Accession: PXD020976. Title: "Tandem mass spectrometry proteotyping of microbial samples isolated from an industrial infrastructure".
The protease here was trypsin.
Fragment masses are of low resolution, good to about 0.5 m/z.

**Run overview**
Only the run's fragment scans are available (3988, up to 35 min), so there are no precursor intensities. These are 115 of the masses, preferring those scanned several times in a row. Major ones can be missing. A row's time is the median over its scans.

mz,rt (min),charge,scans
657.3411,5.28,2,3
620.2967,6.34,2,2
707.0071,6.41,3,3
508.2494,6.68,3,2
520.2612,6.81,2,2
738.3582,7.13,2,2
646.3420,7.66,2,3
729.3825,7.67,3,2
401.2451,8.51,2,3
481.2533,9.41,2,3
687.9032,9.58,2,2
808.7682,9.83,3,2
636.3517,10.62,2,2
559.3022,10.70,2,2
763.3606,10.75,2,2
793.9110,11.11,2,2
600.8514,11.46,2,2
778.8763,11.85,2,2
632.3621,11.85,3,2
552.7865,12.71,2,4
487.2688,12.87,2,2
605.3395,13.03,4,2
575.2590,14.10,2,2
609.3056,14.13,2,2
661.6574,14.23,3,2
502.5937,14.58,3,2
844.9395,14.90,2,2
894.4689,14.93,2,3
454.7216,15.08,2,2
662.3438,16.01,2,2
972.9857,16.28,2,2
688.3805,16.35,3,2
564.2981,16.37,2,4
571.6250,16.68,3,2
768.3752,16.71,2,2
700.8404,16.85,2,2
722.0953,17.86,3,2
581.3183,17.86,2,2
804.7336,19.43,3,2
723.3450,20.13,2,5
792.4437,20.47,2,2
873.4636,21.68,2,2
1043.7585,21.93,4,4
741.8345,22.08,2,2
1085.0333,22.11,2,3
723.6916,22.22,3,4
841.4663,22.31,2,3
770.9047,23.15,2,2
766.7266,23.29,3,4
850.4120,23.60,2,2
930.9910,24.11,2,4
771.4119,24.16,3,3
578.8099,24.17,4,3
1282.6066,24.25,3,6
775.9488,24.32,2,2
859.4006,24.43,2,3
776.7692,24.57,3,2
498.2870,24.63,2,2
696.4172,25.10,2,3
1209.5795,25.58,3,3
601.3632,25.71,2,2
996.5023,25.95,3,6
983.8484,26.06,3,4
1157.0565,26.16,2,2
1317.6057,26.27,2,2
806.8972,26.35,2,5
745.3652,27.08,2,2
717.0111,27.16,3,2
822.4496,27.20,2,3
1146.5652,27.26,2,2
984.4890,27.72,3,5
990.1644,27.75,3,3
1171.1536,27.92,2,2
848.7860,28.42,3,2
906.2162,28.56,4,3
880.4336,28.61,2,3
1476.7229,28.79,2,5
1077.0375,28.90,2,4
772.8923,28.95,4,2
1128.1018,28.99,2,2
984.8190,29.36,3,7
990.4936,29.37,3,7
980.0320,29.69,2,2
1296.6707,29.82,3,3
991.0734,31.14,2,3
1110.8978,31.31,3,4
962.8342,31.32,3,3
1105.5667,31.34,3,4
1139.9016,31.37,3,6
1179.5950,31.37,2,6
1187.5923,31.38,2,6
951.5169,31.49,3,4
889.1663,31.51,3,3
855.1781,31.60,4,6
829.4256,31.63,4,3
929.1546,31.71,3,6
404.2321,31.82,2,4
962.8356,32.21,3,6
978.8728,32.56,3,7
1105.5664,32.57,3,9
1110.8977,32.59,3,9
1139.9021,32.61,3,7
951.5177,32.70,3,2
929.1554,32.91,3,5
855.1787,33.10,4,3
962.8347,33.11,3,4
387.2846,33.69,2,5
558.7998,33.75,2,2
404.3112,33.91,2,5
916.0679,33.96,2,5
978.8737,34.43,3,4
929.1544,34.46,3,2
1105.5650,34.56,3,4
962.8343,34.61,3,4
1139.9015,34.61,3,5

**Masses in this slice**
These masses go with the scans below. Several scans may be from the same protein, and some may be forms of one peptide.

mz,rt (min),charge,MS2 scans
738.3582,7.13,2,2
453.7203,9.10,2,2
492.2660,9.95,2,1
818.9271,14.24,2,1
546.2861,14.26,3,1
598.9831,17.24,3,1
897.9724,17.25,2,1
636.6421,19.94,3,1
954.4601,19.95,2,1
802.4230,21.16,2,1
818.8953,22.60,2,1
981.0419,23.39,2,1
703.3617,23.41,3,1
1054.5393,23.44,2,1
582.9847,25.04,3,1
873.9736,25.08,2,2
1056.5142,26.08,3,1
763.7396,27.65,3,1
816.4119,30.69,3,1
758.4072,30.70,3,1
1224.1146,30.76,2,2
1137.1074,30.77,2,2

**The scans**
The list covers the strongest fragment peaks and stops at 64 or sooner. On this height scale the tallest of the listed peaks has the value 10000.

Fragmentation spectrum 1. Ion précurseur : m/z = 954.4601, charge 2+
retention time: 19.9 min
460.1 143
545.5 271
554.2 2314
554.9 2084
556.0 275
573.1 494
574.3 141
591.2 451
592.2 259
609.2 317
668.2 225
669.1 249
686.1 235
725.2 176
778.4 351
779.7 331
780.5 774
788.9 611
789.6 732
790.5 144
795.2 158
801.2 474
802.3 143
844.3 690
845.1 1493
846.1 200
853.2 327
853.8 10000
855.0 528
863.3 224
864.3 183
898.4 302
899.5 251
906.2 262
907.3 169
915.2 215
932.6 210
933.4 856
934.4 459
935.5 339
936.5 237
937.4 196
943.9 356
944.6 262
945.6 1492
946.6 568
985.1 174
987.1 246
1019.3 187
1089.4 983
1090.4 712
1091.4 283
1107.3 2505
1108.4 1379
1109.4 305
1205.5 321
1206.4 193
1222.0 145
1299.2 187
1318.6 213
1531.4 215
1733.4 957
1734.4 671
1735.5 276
Ions assigned: 609.2 is y4; 795.2 is y6 +GE; 1107.3 is y9 +ALQ; 554.2 is y9++; 788.9 is y13++; 853.8 is y14++ +E; 573.1 is b5; 686.1 is b6 +I; 801.2 is b7 +D; 1733.4 is b15; 591.2 is y4-H2O; 906.2 is y7-NH3; 1089.4 is y9-H2O; 1205.5 is y10-NH3; 1318.6 is y11-NH3; 554.9 is b5-H2O; 669.1 is b6-NH3; 945.6 is prec-H2O++; 574.3 is b5 isotope; 802.3 is b7 isotope; 907.3 is y7-NH3 isotope; 1108.4 is y9 isotope; 1206.4 is y10-NH3 isotope; 1734.4 is b15 isotope
Likeliest peptide: SDEQIIDALQGEYRDR [99%]

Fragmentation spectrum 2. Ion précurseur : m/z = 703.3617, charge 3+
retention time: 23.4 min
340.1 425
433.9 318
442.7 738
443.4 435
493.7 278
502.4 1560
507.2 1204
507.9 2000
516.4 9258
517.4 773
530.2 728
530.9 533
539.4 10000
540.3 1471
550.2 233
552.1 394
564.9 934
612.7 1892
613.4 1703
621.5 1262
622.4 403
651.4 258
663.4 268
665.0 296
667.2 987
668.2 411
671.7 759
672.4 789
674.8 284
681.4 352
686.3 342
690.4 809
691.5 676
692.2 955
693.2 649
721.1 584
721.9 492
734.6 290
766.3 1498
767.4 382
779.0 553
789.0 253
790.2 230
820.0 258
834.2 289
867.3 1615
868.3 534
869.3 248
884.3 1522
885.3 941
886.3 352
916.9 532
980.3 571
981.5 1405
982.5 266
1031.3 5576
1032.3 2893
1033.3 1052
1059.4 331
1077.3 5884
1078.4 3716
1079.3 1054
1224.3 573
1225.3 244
Ions assigned: 552.1 is y4; 667.2 is y5 +D; 766.3 is y6 +V; 867.3 is y7 +T; 980.3 is y8 +L; 1077.3 is y9 +P; 539.4 is y9++; 686.3 is y11++ +FF; 340.1 is b3 +NPK; 884.3 is b8; 442.7 is b8++; 1031.3 is b9 +F; 516.4 is b9++; 564.9 is b10++ +P; 621.5 is b11++ +L; 671.7 is b12++ +T; 916.9 is b16++; 981.5 is b17++ +E; 507.2 is b9-H2O++; 668.2 is y5 isotope; 767.4 is y6 isotope; 868.3 is y7 isotope; 885.3 is b8 isotope; 1032.3 is b9 isotope; 1078.4 is y9 isotope
Likeliest peptide: NPKPGQDFFPLTVDYLEK [99%]

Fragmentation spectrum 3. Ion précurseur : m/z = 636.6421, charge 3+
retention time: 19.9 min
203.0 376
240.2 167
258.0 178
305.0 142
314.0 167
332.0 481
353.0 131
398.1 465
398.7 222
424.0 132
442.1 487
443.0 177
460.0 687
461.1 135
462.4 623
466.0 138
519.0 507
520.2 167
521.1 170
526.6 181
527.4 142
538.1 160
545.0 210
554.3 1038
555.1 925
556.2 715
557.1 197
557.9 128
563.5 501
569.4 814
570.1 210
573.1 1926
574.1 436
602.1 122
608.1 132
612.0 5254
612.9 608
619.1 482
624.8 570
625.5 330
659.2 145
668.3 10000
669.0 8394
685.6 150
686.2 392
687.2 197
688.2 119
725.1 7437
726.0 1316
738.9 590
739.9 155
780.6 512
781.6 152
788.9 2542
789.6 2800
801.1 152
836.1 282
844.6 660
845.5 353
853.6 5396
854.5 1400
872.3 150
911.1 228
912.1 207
Same neutral mass as scan 1, in a different charge state and at about the same time. Recurring here: that scan's b5, b6, y9++, y13++ and y14++.
Ions assigned: 462.4 is y7++; 519.0 is y8++ +L; 554.3 is y9++ +A; 612.0 is y10++ +D; 668.3 is y11++ +I; 725.1 is y12++ +I; 788.9 is y13++ +Q; 853.6 is y14++ +E; 569.4 is y14+++; 911.1 is y15++ +D; 203.0 is b2 +SD; 332.0 is b3 +E; 460.0 is b4 +Q; 573.1 is b5 +I; 686.2 is b6 +I; 442.1 is b4-H2O; 443.0 is b4-H2O isotope; 461.1 is b4 isotope; 574.1 is b5 isotope; 687.2 is b6 isotope
Likeliest peptide: SDEQIIDALQGEYRDR [99%]

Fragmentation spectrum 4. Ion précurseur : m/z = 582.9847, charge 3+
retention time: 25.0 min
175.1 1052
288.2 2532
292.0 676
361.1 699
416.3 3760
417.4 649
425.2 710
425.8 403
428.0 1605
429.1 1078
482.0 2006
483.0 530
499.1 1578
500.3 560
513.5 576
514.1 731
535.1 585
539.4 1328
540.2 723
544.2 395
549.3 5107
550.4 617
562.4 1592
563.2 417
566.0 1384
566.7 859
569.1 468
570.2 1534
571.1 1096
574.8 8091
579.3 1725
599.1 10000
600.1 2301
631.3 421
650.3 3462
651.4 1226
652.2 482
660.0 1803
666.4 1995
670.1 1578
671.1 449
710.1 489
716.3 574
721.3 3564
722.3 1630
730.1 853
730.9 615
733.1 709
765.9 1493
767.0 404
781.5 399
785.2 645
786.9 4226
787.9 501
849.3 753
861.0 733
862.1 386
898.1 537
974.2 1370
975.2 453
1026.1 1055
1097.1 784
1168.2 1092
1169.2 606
Ions assigned: 175.1 is y1 +R; 288.2 is y2 +L; 416.3 is y3 +Q; 579.3 is y4 +Y; 650.3 is y5 +A; 721.3 is y6 +A; 361.1 is y6++; 849.3 is y7 +Q; 425.2 is y7++; 482.0 is y8++ +L; 539.4 is y9++ +D; 574.8 is y10++ +A; 631.3 is y11++ +L; 660.0 is y12++ +G; 716.3 is y13++ +L; 599.1 is b6; 670.1 is b7 +A; 785.2 is b8 +D; 549.3 is b11++ +LQA; 666.4 is b13++ +AY; 786.9 is b15++ +QL; 562.4 is y4-NH3; 566.0 is y10-H2O++; 417.4 is y3 isotope; 563.2 is y4-NH3 isotope; 600.1 is b6 isotope; 651.4 is y5 isotope; 671.1 is b7 isotope; 722.3 is y6 isotope
Likeliest peptide: VSELGLADLQAAYQLR [99%]

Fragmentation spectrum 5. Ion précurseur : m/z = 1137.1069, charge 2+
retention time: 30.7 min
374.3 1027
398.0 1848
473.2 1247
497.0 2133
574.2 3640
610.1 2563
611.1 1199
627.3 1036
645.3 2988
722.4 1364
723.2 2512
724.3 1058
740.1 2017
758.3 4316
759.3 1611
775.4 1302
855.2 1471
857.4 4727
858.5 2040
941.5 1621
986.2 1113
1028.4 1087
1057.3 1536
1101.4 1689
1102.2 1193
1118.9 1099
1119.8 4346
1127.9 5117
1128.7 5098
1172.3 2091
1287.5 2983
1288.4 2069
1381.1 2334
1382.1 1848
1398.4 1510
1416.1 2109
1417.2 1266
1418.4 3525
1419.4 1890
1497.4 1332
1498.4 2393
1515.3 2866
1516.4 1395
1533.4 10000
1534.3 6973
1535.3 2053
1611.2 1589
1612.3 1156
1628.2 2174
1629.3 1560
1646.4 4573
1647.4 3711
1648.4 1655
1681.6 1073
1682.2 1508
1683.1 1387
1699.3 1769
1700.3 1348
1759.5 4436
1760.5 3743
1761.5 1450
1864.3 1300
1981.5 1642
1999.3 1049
Ions assigned: 473.2 is y5; 574.2 is y6 +T; 645.3 is y7 +A; 758.3 is y8 +L; 857.4 is y9 +V; 1057.3 is y11 +TV; 1172.3 is y12 +D; 1287.5 is y13 +D; 1418.4 is y14 +M; 1533.4 is y15 +D; 1646.4 is y16 +L; 1759.5 is y17 +L; 740.1 is b8; 855.2 is b9 +D; 986.2 is b10 +M; 1101.4 is b11 +D; 1515.3 is b15; 398.0 is b5-NH3; 497.0 is b6-NH3; 610.1 is b7-NH3; 723.2 is b8-NH3; 1398.4 is b14-H2O; 1497.4 is b15-H2O; 1498.4 is b15-NH3; 1681.6 is b17-H2O; 627.3 is b7 or y7-H2O; 1127.9 is prec-H2O++; 611.1 is b7-NH3 isotope; 724.3 is b8-NH3 isotope; 759.3 is y8 isotope; 858.5 is y9 isotope; 1102.2 is b11 isotope; 1288.4 is y13 isotope; 1419.4 is y14 isotope; 1516.4 is b15 isotope; 1534.3 is y15 isotope; 1647.4 is y16 isotope; 1760.5 is y17 isotope
Likeliest peptide: QASGAVLLDMDDTVVLATVVGAK [99%]

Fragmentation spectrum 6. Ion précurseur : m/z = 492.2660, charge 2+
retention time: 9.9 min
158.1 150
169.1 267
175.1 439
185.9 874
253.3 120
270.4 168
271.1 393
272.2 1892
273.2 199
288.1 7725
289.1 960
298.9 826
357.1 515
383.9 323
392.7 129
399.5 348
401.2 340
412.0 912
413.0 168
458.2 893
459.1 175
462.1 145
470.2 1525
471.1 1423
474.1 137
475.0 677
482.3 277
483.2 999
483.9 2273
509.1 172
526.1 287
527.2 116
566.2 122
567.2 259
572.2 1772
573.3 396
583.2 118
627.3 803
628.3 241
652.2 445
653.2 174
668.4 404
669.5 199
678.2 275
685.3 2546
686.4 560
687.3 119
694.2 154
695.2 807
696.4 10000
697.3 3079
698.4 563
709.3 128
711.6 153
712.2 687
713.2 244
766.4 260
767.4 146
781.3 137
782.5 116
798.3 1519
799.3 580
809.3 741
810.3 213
Ions assigned: 175.1 is y1 +R; 272.2 is y2 +P; 401.2 is y3 +E; 458.2 is y4 +G; 572.2 is y5 +N; 685.3 is y6 +L; 798.3 is y7 +I; 185.9 is b2 +GQ; 298.9 is b3 +I; 412.0 is b4 +L; 526.1 is b5 +N; 712.2 is b7 +GE; 809.3 is b8 +P; 668.4 is y6-NH3; 169.1 is b2-NH3; 695.2 is b7-NH3; 271.1 is a3; 483.2 is prec-H2O++; 413.0 is b4 isotope; 459.1 is y4 isotope; 527.2 is b5 isotope; 573.3 is y5 isotope; 669.5 is y6-NH3 isotope; 686.4 is y6 isotope; 713.2 is b7 isotope; 799.3 is y7 isotope; 810.3 is b8 isotope
Likeliest peptide: GQILNGEPR [99%]

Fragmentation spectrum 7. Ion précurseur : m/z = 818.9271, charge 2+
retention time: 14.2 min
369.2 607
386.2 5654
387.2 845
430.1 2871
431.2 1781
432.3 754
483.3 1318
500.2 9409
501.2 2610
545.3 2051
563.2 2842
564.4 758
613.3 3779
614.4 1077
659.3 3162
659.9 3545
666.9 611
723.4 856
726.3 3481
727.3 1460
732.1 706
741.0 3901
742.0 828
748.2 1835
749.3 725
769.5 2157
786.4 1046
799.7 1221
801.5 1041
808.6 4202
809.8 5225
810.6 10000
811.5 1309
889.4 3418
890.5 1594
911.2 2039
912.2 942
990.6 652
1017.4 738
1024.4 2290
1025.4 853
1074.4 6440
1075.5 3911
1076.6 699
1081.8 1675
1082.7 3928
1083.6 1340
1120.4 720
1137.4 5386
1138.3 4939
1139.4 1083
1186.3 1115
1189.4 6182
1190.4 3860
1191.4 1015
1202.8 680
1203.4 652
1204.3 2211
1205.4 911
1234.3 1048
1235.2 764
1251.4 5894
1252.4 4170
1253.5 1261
Ions assigned: 386.2 is y3 +PNR; 500.2 is y4 +N; 613.3 is y5 +L; 726.3 is y6 +L; 889.4 is y7 +Y; 1017.4 is y8 +Q; 1074.4 is y9 +G; 1189.4 is y10 +D; 659.3 is y11++ +K; 741.0 is y12++ +Y; 769.5 is y13++ +G; 563.2 is b5; 748.2 is b7 +GQ; 911.2 is b8 +Y; 1024.4 is b9 +L; 1137.4 is b10 +L; 1251.4 is b11 +N; 369.2 is y3-NH3; 430.1 is b4-H2O; 545.3 is b5-H2O; 1120.4 is b10-NH3; 809.8 is prec-H2O++; 387.2 is y3 isotope; 501.2 is y4 isotope; 564.4 is b5 isotope; 614.4 is y5 isotope; 727.3 is y6 isotope; 749.3 is b7 isotope; 890.5 is y7 isotope; 912.2 is b8 isotope; 1025.4 is b9 isotope; 1075.5 is y9 isotope; 1190.4 is y10 isotope; 1252.4 is b11 isotope
Likeliest peptide: VGYKDGQYLLNPNR [99%]

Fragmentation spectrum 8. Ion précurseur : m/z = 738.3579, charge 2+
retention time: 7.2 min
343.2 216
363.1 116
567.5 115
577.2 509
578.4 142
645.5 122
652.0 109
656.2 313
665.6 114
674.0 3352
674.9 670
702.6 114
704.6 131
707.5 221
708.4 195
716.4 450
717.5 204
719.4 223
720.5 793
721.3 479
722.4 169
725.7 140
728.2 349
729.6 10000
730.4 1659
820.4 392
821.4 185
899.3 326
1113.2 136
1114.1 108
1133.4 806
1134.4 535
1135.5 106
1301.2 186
Ions assigned: 363.1 is y3 +TSR; 577.2 is y5 +TL; 820.4 is y7 +NE; 1133.4 is y10 +PSE; 674.0 is y12++ +GR; 343.2 is b3 +EGR; 656.2 is b6 +PSE; 899.3 is b8 +NE; 729.6 is prec-H2O++; 578.4 is y5 isotope; 821.4 is y7 isotope; 1134.4 is y10 isotope
Likeliest peptide: EGRPSENETLTSR [99%]

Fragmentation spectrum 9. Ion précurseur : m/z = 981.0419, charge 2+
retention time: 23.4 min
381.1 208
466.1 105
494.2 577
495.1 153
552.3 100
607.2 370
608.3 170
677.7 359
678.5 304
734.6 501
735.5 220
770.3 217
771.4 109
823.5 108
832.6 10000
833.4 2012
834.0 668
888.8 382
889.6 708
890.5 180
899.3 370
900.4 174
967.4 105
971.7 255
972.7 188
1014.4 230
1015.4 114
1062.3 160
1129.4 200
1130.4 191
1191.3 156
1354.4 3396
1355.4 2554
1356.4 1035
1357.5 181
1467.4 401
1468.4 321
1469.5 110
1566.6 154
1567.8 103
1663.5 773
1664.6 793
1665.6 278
Ions assigned: 770.3 is y6; 899.3 is y7 +E; 1014.4 is y8 +D; 1354.4 is y11 +PKD; 677.7 is y11++; 1467.4 is y12 +L; 734.6 is y12++; 888.8 is y15++ +IPV; 494.2 is b5; 607.2 is b6 +L; 832.6 is b8 or y14++; 495.1 is b5 isotope; 608.3 is b6 isotope; 771.4 is y6 isotope; 900.4 is y7 isotope; 1015.4 is y8 isotope; 1355.4 is y11 isotope; 1468.4 is y12 isotope
Likeliest peptide: ALIPVLPKDDEFAYTIR [99%]

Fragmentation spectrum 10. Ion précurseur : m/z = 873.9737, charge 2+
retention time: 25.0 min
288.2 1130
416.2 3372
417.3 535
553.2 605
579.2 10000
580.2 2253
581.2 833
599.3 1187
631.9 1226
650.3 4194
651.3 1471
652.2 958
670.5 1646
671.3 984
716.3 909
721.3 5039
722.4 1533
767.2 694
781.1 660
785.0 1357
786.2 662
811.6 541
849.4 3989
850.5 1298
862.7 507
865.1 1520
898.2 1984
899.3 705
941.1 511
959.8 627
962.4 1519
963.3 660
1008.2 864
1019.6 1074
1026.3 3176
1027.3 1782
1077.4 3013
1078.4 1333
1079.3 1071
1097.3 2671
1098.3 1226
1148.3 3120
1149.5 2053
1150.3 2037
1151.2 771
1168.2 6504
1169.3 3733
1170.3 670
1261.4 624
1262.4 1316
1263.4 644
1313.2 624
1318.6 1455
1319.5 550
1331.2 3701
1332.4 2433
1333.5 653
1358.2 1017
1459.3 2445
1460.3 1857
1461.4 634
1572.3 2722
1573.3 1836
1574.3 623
The same neutral mass as scan 4, at another charge and at about the same time. Shared peaks include scan 4's b6, b8, y3, y4, y5, y6, y7 and y13++.
Ions assigned: 416.2 is y3 +QLR; 579.2 is y4 +Y; 650.3 is y5 +A; 721.3 is y6 +A; 849.4 is y7 +Q; 962.4 is y8 +L; 1077.4 is y9 +D; 1148.3 is y10 +A; 1261.4 is y11 +L; 1318.6 is y12 +G; 716.3 is y13++ +L; 781.1 is y14++ +E; 599.3 is b6; 785.0 is b8 +AD; 898.2 is b9 +L; 1026.3 is b10 +Q; 1097.3 is b11 +A; 1168.2 is b12 +A; 1331.2 is b13 +Y; 1459.3 is b14 +Q; 767.2 is b8-H2O; 1008.2 is b10-H2O; 417.3 is y3 isotope; 580.2 is y4 isotope; 651.3 is y5 isotope; 722.4 is y6 isotope; 786.2 is b8 isotope; 850.5 is y7 isotope; 899.3 is b9 isotope; 963.3 is y8 isotope; 1027.3 is b10 isotope; 1078.4 is y9 isotope; 1098.3 is b11 isotope; 1149.5 is y10 isotope; 1169.3 is b12 isotope; 1319.5 is y12 isotope; 1460.3 is b14 isotope
Likeliest peptide: VSELGLADLQAAYQLR [99%]

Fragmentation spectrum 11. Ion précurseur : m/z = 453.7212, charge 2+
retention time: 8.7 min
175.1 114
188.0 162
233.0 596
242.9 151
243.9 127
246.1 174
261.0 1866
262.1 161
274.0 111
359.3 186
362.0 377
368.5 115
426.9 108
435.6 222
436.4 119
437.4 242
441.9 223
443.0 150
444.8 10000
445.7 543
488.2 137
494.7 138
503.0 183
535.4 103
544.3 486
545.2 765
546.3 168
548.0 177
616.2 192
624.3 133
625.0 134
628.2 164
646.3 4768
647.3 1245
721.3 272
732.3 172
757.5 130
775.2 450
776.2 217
Ions assigned: 545.2 is y5; 646.3 is y6 +T; 775.2 is y7 +E; 261.0 is b2 +ME; 362.0 is b3 +T; 233.0 is a2; 444.8 is prec-H2O++; 546.3 is y5 isotope; 647.3 is y6 isotope; 776.2 is y7 isotope
Likeliest peptide: METGEIAR [99%]

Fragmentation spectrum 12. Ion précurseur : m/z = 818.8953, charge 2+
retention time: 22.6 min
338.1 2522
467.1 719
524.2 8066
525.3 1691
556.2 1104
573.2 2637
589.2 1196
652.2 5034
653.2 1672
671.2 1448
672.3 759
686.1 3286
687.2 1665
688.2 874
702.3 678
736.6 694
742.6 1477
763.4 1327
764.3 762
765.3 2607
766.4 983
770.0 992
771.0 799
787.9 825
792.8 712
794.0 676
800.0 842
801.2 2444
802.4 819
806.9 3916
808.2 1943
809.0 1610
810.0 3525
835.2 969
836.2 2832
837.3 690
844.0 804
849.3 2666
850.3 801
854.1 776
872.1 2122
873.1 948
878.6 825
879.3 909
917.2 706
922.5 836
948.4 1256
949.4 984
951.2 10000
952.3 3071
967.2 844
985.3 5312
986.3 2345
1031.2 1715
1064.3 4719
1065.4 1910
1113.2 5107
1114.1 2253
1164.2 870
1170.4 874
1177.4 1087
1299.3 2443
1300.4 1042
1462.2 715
Compared with scan 3, the neutral mass is about 271.13 Da lighter. Recurring here: scan 3's b5 and b6. Moved by the same mass, divided by the ion's charge: scan 3's y12++ to 589.2 (y10++ here).
Ions assigned: 338.1 is y2 +YR; 467.1 is y3 +E; 524.2 is y4 +G; 652.2 is y5 +Q; 765.3 is y6 +L; 836.2 is y7 +A; 951.2 is y8 +D; 1064.3 is y9 +I; 1177.4 is y10 +I; 589.2 is y10++; 573.2 is b5; 686.1 is b6 +I; 801.2 is b7 +D; 872.1 is b8 +A; 985.3 is b9 +L; 1113.2 is b10 +Q; 1170.4 is b11 +G; 1299.3 is b12 +E; 556.2 is b5-NH3; 854.1 is b8-H2O; 967.2 is b9-H2O; 810.0 is prec-H2O++; 525.3 is y4 isotope; 653.2 is y5 isotope; 687.2 is b6 isotope; 766.4 is y6 isotope; 837.3 is y7 isotope; 873.1 is b8 isotope; 952.3 is y8 isotope; 986.3 is b9 isotope; 1065.4 is y9 isotope; 1114.1 is b10 isotope; 1300.4 is b12 isotope
Likeliest peptide: SDEQIIDALQGEYR [99%]

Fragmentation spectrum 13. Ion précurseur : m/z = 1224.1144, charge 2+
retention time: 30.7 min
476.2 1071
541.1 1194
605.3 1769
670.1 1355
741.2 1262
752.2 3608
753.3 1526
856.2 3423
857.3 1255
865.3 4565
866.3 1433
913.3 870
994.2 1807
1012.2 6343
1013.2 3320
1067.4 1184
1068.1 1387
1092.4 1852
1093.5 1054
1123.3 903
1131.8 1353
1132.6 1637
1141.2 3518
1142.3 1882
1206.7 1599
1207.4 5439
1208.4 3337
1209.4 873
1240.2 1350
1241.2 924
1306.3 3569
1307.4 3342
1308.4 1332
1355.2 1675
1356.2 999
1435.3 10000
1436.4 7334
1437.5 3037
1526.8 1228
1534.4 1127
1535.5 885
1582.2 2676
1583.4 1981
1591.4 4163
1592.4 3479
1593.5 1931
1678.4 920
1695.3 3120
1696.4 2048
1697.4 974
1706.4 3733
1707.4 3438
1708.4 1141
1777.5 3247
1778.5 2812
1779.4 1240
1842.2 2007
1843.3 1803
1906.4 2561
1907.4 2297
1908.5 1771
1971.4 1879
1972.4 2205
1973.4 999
Ions assigned: 476.2 is y4; 605.3 is y5 +E; 752.2 is y6 +F; 865.3 is y7 +L; 1092.4 is y9 +NI; 1207.4 is y10 +D; 1306.3 is y11 +V; 1435.3 is y12 +E; 1534.4 is y13 +V; 1591.4 is y14 +G; 1706.4 is y15 +D; 1777.5 is y16 +A; 1067.4 is y20++; 1131.8 is y21++ +E; 541.1 is b6; 670.1 is b7 +E; 741.2 is b8 +A; 856.2 is b9 +D; 913.3 is b10 +G; 1012.2 is b11 +V; 1141.2 is b12 +E; 1240.2 is b13 +V; 1355.2 is b14 +D; 994.2 is b11-H2O; 1123.3 is b12-H2O; 1678.4 is b17-NH3; 753.3 is y6 isotope; 857.3 is b9 isotope; 866.3 is y7 isotope; 1013.2 is b11 isotope; 1093.5 is y9 isotope; 1142.3 is b12 isotope; 1208.4 is y10 isotope; 1241.2 is b13 isotope; 1307.4 is y11 isotope; 1356.2 is b14 isotope; 1436.4 is y12 isotope; 1535.5 is y13 isotope; 1592.4 is y14 isotope; 1707.4 is y15 isotope; 1778.5 is y16 isotope
Likeliest peptide: LAEAGVEADGVEVDNILFELESK [99%]

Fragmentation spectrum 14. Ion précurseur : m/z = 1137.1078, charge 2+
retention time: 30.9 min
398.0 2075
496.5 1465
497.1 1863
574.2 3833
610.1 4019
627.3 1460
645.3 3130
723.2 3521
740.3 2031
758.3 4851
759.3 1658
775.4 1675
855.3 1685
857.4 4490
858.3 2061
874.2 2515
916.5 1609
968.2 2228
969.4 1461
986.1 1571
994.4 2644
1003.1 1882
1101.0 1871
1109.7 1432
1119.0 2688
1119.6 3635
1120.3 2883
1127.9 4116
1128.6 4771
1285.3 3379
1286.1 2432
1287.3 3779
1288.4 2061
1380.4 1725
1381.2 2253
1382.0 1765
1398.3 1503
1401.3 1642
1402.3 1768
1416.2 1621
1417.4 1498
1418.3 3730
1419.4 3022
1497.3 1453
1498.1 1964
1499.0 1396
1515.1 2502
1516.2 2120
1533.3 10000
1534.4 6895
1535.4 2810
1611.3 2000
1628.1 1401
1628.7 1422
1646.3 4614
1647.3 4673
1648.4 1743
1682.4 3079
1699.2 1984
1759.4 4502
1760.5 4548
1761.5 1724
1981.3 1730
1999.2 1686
Same precursor as scan 5 and at about the same time. Recurring here: that scan's b10, y6, y7, y8, y9, y13, y14 and y15.
Ions assigned: 574.2 is y6; 645.3 is y7 +A; 758.3 is y8 +L; 857.4 is y9 +V; 1287.3 is y13; 1418.3 is y14 +M; 1533.3 is y15 +D; 740.3 is b8; 855.3 is b9 +D; 986.1 is b10 +M; 1628.7 is b16; 398.0 is b5-NH3; 497.1 is b6-NH3; 610.1 is b7-NH3; 723.2 is b8-NH3; 968.2 is b10-H2O; 627.3 is b7 or y7-H2O; 1127.9 is prec-H2O++; 759.3 is y8 isotope; 858.3 is y9 isotope; 1288.4 is y13 isotope; 1419.4 is y14 isotope; 1534.4 is y15 isotope
Likeliest peptide: QASGAVLLDMDDTVVLATVVGAK [99%]

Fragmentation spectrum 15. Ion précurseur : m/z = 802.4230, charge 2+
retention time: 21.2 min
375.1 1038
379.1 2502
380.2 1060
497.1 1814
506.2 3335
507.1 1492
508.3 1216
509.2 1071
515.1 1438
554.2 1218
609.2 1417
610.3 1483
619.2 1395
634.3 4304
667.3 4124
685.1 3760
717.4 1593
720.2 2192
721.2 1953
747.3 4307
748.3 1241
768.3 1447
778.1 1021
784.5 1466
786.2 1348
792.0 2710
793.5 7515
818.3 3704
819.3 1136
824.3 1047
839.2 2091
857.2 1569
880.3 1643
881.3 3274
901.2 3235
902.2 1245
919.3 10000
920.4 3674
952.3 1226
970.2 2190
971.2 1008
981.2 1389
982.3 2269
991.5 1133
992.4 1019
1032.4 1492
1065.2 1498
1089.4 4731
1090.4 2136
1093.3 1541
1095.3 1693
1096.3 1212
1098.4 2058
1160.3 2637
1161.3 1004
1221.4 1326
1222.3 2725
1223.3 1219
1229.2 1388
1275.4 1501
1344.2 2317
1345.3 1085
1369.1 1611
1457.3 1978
Ions assigned: 375.1 is y3 +DIK; 506.2 is y4 +M; 634.3 is y5 +Q; 747.3 is y6 +L; 818.3 is y7 +A; 919.3 is y8 +T; 1032.4 is y9 +I; 1089.4 is y10 +G; 1160.3 is y11 +A; 1275.4 is y12 +D; 717.4 is y14++ +GT; 515.1 is b6; 685.1 is b8 +GI; 786.2 is b9 +T; 857.2 is b10 +A; 970.2 is b11 +L; 1098.4 is b12 +Q; 497.1 is b6-H2O; 554.2 is b7-H2O; 667.3 is b8-H2O; 768.3 is b9-H2O; 839.2 is b10-H2O; 952.3 is b11-H2O; 793.5 is prec-H2O++; 507.1 is y4 isotope; 748.3 is y6 isotope; 819.3 is y7 isotope; 920.4 is y8 isotope; 971.2 is b11 isotope; 1090.4 is y10 isotope; 1161.3 is y11 isotope
Likeliest peptide: VAGTDAGITALQMDIK [99%]

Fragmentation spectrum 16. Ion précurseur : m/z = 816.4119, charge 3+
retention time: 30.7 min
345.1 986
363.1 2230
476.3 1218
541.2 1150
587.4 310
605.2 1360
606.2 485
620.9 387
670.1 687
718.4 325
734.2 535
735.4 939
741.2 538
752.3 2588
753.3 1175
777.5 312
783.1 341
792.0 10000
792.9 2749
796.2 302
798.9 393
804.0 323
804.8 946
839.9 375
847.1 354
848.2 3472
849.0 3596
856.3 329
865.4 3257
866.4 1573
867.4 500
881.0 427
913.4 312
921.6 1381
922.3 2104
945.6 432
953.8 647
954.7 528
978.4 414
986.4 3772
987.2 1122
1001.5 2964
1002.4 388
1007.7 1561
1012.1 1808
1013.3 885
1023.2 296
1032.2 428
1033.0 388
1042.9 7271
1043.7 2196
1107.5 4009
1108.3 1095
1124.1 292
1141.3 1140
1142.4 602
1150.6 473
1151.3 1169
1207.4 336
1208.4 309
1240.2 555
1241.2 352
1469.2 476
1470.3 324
The same neutral mass as scan 13, at another charge and at about the same time. Recurring here: that scan's b7, b8, b9, b10, y4, y5, y6 and y7.
Ions assigned: 363.1 is y3 +ESK; 476.3 is y4 +L; 605.2 is y5 +E; 752.3 is y6 +F; 865.4 is y7 +L; 978.4 is y8 +I; 718.4 is y12++; 953.8 is y17++; 1032.2 is y19++ +GV; 541.2 is b6; 670.1 is b7 +E; 741.2 is b8 +A; 856.3 is b9 +D; 913.4 is b10 +G; 620.9 is b13++ +VEV; 792.0 is b16++ +DNI; 848.2 is b17++ +L; 922.3 is b18++ +F; 986.4 is b19++ +E; 1042.9 is b20++ +L; 1107.5 is b21++ +E; 1151.3 is b22++ +S; 345.1 is y3-H2O; 734.2 is y6-H2O; 735.4 is b15++ or y6-NH3; 606.2 is y5 isotope; 753.3 is y6 isotope; 866.4 is y7 isotope
Likeliest peptide: LAEAGVEADGVEVDNILFELESK [99%]

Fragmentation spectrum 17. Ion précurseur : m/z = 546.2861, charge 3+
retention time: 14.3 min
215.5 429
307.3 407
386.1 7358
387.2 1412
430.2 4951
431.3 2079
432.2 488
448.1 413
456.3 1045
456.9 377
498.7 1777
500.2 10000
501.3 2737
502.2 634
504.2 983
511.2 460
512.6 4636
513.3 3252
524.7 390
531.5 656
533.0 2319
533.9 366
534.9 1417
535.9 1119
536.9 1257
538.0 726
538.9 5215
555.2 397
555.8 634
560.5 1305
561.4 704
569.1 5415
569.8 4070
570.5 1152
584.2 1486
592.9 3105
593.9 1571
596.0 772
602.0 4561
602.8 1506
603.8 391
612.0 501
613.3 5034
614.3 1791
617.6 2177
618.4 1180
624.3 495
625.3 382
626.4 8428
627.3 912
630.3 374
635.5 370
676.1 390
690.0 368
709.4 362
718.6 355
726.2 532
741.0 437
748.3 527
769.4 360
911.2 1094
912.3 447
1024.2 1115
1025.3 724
Same neutral mass as scan 7, at another charge and at about the same time. Shared peaks include scan 7's b8, b9, y3, y4, y5, y6, y12++ and y13++.
Ions assigned: 386.1 is y3 +PNR; 500.2 is y4 +N; 613.3 is y5 +L; 307.3 is y5++; 726.2 is y6 +L; 741.0 is y12++; 769.4 is y13++ +G; 448.1 is b4; 748.3 is b7 +DGQ; 911.2 is b8 +Y; 456.3 is b8++; 1024.2 is b9 +L; 512.6 is b9++; 569.1 is b10++ +L; 626.4 is b11++ +N; 430.2 is b4-H2O; 560.5 is b10-H2O++; 504.2 is b9-NH3++ or b9-H2O++; 387.2 is y3 isotope; 501.3 is y4 isotope; 614.3 is y5 isotope; 912.3 is b8 isotope; 1025.3 is b9 isotope
Likeliest peptide: VGYKDGQYLLNPNR [99%]

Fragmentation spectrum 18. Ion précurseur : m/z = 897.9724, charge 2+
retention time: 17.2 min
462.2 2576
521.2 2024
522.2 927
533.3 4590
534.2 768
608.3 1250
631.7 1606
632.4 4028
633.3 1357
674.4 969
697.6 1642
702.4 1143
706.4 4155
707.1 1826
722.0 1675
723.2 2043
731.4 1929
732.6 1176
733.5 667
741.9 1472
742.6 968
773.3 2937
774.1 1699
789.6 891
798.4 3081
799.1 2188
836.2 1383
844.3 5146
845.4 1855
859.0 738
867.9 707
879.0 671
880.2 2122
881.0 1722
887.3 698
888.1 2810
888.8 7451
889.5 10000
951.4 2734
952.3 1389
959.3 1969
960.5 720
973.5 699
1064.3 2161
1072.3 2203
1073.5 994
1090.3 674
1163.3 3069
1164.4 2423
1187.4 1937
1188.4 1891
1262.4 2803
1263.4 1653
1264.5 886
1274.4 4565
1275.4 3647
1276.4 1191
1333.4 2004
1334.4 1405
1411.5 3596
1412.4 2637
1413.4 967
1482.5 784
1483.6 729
Ions assigned: 462.2 is y4; 533.3 is y5 +A; 632.4 is y6 +V; 731.4 is y7 +V; 844.3 is y8 +L; 959.3 is y9 +D; 1072.3 is y10 +L; 1187.4 is y11 +D; 1274.4 is y12 +S; 1411.5 is y13 +H; 706.4 is y13++; 1482.5 is y14 +A; 741.9 is y14++; 798.4 is y15++ +L; 521.2 is b5; 608.3 is b6 +S; 723.2 is b7 +D; 836.2 is b8 +L; 951.4 is b9 +D; 1064.3 is b10 +L; 1163.3 is b11 +V; 1262.4 is b12 +V; 1333.4 is b13 +A; 888.8 is prec-H2O++; 522.2 is b5 isotope; 534.2 is y5 isotope; 633.3 is y6 isotope; 732.6 is y7 isotope; 845.4 is y8 isotope; 952.3 is b9 isotope; 960.5 is y9 isotope; 1073.5 is y10 isotope; 1164.4 is b11 isotope; 1263.4 is b12 isotope; 1275.4 is y12 isotope; 1334.4 is b13 isotope; 1412.4 is y13 isotope; 1483.6 is y14 isotope
Likeliest peptide: AQLAHSDLDLVVAGTER [99%]

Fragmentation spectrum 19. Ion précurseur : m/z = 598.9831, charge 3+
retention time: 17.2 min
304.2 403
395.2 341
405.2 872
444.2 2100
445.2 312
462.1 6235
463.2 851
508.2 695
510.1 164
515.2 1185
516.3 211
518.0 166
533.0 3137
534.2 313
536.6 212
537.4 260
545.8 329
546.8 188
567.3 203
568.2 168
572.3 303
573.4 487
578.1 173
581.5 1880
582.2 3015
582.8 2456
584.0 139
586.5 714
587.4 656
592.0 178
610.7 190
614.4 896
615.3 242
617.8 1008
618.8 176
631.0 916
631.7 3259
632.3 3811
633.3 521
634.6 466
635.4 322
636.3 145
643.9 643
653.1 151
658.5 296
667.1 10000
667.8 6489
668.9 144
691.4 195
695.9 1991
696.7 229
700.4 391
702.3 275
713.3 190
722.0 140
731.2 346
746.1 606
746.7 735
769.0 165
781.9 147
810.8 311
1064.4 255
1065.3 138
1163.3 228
Same neutral mass as scan 18, at another charge and at about the same time. Recurring here: scan 18's b10, y4, y6 and y7.
Ions assigned: 304.2 is y2 +ER; 405.2 is y3 +T; 462.1 is y4 +G; 632.3 is y6 +VA; 731.2 is y7 +V; 1064.4 is b10; 582.2 is b11++ +V; 631.7 is b12++ +V; 667.1 is b13++ +A; 695.9 is b14++ +G; 444.2 is y4-H2O; 515.2 is y5-H2O; 614.4 is y6-H2O; 533.0 is y5 or b10++; 463.2 is y4 isotope; 516.3 is y5-H2O isotope; 633.3 is y6 isotope; 1065.3 is b10 isotope
Likeliest peptide: AQLAHSDLDLVVAGTER [99%]

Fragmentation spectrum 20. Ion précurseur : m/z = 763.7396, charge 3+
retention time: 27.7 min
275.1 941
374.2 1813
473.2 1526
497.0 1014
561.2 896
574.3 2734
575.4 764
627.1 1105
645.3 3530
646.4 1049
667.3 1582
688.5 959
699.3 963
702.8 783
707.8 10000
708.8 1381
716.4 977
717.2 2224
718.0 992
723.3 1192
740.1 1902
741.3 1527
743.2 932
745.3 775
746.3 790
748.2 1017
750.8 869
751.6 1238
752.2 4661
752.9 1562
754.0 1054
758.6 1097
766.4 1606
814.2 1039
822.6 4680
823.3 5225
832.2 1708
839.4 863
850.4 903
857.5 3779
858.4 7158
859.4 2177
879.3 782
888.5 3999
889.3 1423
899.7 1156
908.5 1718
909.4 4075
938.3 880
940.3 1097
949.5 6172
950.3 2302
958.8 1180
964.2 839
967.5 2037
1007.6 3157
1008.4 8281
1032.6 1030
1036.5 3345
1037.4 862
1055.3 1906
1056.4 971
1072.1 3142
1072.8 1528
Compared with scan 14, this peptide measures about 16.00 Da heavier. The peaks in common include that scan's y6, y7 and y9.
Ions assigned: 275.1 is y3 +GAK; 374.2 is y4 +V; 473.2 is y5 +V; 574.3 is y6 +T; 645.3 is y7 +A; 857.5 is y9 +VL; 832.2 is y16++; 888.5 is y17++ +L; 938.3 is y18++ +V; 667.3 is b13++; 823.3 is b16++ +VVL; 858.4 is b17++ +A; 909.4 is b18++ +T; 958.8 is b19++ +V; 1008.4 is b20++ +V; 1036.5 is b21++ +G; 1072.1 is b22++ +A; 879.3 is y17-H2O++; 723.3 is b8-NH3; 707.8 is b14-H2O++; 949.5 is b19-H2O++; 766.4 is b15++ or y15-H2O++; 575.4 is y6 isotope; 646.4 is y7 isotope
Likeliest peptide: QASGAVLLDM(ox)DDTVVLATVVGAK [99%]

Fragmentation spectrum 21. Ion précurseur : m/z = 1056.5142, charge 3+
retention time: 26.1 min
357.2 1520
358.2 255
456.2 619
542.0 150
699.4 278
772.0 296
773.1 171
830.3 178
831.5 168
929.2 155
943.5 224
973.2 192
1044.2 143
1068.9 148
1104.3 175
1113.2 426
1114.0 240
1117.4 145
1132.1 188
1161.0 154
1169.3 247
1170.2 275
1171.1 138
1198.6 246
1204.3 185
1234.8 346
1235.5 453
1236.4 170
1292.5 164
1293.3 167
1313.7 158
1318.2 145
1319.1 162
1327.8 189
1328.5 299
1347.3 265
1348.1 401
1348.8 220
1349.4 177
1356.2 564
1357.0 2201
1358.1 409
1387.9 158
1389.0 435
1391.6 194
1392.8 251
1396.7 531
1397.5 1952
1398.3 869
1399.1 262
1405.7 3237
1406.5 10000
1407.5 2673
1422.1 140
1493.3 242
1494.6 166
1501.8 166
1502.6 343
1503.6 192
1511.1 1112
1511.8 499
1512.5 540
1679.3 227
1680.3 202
Ions assigned: 357.2 is y3 +PIK; 456.2 is y4 +V; 699.4 is y7 +DAG; 943.5 is y9 +LM; 1198.6 is y25++; 1113.2 is b23++; 1169.3 is b24++ +L; 1357.0 is b28++; 1406.5 is b29++ +V; 1511.1 is b31++ +PI; 1397.5 is b29-H2O++ or b29-NH3++; 358.2 is y3 isotope
Likeliest peptide: LVSEITESNGSSSMASVC(cam)GGSLALMDAGVPIK [45%]; LVSEITESNGSSSMASVC(cam)GGSLALMDAGVPLK [45%]

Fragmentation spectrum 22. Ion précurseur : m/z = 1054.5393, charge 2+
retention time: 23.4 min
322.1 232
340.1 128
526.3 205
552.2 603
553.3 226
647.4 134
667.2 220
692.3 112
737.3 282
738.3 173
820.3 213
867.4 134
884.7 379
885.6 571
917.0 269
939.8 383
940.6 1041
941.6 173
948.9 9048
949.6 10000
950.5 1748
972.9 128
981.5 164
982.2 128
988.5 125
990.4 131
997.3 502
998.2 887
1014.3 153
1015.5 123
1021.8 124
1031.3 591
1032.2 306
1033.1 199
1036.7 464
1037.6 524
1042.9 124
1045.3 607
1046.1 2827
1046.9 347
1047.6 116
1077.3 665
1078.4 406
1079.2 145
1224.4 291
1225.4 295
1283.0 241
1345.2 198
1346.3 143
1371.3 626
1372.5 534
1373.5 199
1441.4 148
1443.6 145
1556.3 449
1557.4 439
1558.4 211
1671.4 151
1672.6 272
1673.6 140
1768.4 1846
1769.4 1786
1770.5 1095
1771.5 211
Same neutral mass as scan 2, at another charge and at about the same time. Shared peaks include scan 2's b9, y4, y5 and y9.
Ions assigned: 552.2 is y4; 667.2 is y5 +D; 1077.3 is y9; 1371.3 is y11 +FF; 1768.4 is y15; 884.7 is y15++; 948.9 is y16++ +K; 997.3 is y17++ +P; 737.3 is b7; 1031.3 is b9 +FF; 1556.3 is b14; 939.8 is y16-H2O++; 322.1 is b3-H2O; 1045.3 is prec-H2O++; 553.3 is y4 isotope; 738.3 is b7 isotope; 1032.2 is b9 isotope; 1078.4 is y9 isotope; 1372.5 is y11 isotope; 1557.4 is b14 isotope; 1769.4 is y15 isotope
Likeliest peptide: NPKPGQDFFPLTVDYLEK [99%]

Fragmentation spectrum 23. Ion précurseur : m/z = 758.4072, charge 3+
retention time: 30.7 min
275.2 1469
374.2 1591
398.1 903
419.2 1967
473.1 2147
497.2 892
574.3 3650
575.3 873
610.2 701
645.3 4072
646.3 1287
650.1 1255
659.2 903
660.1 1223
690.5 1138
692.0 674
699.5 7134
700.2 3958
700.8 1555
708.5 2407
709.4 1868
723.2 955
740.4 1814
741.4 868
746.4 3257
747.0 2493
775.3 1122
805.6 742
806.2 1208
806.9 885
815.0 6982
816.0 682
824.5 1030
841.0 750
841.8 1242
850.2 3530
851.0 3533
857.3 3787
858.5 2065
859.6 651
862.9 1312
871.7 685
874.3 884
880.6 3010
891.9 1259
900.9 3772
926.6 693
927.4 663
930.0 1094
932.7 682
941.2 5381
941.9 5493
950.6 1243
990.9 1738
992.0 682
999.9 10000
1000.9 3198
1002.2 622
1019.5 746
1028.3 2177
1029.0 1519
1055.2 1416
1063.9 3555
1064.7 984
The same neutral mass as scan 5, in a different charge state and at about the same time. Shared peaks include scan 5's b8, y5, y6, y7 and y9.
Ions assigned: 275.2 is y3 +GAK; 374.2 is y4 +V; 473.1 is y5 +V; 574.3 is y6 +T; 645.3 is y7 +A; 857.3 is y9 +VL; 880.6 is y17++; 930.0 is y18++ +V; 740.4 is b8; 659.2 is b13++; 815.0 is b16++ +VVL; 850.2 is b17++ +A; 900.9 is b18++ +T; 950.6 is b19++ +V; 999.9 is b20++ +V; 1063.9 is b22++ +GA; 398.1 is b5-NH3; 497.2 is b6-NH3; 610.2 is b7-NH3; 891.9 is b18-H2O++; 990.9 is b20-H2O++; 1019.5 is b21-H2O++; 1055.2 is b22-H2O++; 575.3 is y6 isotope; 646.3 is y7 isotope; 741.4 is b8 isotope; 858.5 is y9 isotope
Likeliest peptide: QASGAVLLDMDDTVVLATVVGAK [90%]

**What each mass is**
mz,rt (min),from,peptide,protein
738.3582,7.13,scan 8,EGRPSENETLTSR,pnp
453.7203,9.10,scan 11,METGEIAR,pnp
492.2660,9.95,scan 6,GQILNGEPR,pnp
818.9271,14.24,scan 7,VGYKDGQYLLNPNR,pnp
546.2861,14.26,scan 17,VGYKDGQYLLNPNR,pnp
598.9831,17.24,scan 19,AQLAHSDLDLVVAGTER,pnp
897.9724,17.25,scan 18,AQLAHSDLDLVVAGTER,pnp
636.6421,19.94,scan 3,SDEQIIDALQGEYRDR,pnp
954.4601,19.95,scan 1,SDEQIIDALQGEYRDR,pnp
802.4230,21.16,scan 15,VAGTDAGITALQMDIK,pnp
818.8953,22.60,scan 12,SDEQIIDALQGEYR,pnp
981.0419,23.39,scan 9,ALIPVLPKDDEFAYTIR,a variant or close relative of pnp
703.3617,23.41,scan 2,NPKPGQDFFPLTVDYLEK,pnp
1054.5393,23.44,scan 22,NPKPGQDFFPLTVDYLEK,pnp
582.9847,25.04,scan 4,VSELGLADLQAAYQLR,pnp
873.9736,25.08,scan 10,VSELGLADLQAAYQLR,pnp
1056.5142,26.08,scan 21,LVSEITESNGSSSMASVC(cam)GGSLALMDAGVPIK (I or L uncertain),pnp
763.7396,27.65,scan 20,QASGAVLLDM(ox)DDTVVLATVVGAK,pnp
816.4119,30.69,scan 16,LAEAGVEADGVEVDNILFELESK,pnp
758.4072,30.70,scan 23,QASGAVLLDMDDTVVLATVVGAK,pnp
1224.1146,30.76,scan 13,LAEAGVEADGVEVDNILFELESK,pnp
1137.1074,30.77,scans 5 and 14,QASGAVLLDMDDTVVLATVVGAK,pnp

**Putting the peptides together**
- Scans 1, 2, 3, 4, 5, 6, 7, 8, 9, 10, 11, 12, 13, 14, 15, 16, 17, 18, 19, 20, 21, 22 and 23: 14 peptides of Polyribonucleotide nucleotidyltransferase (pnp, B2U7R6, Ralstonia pickettii) or of its close relatives.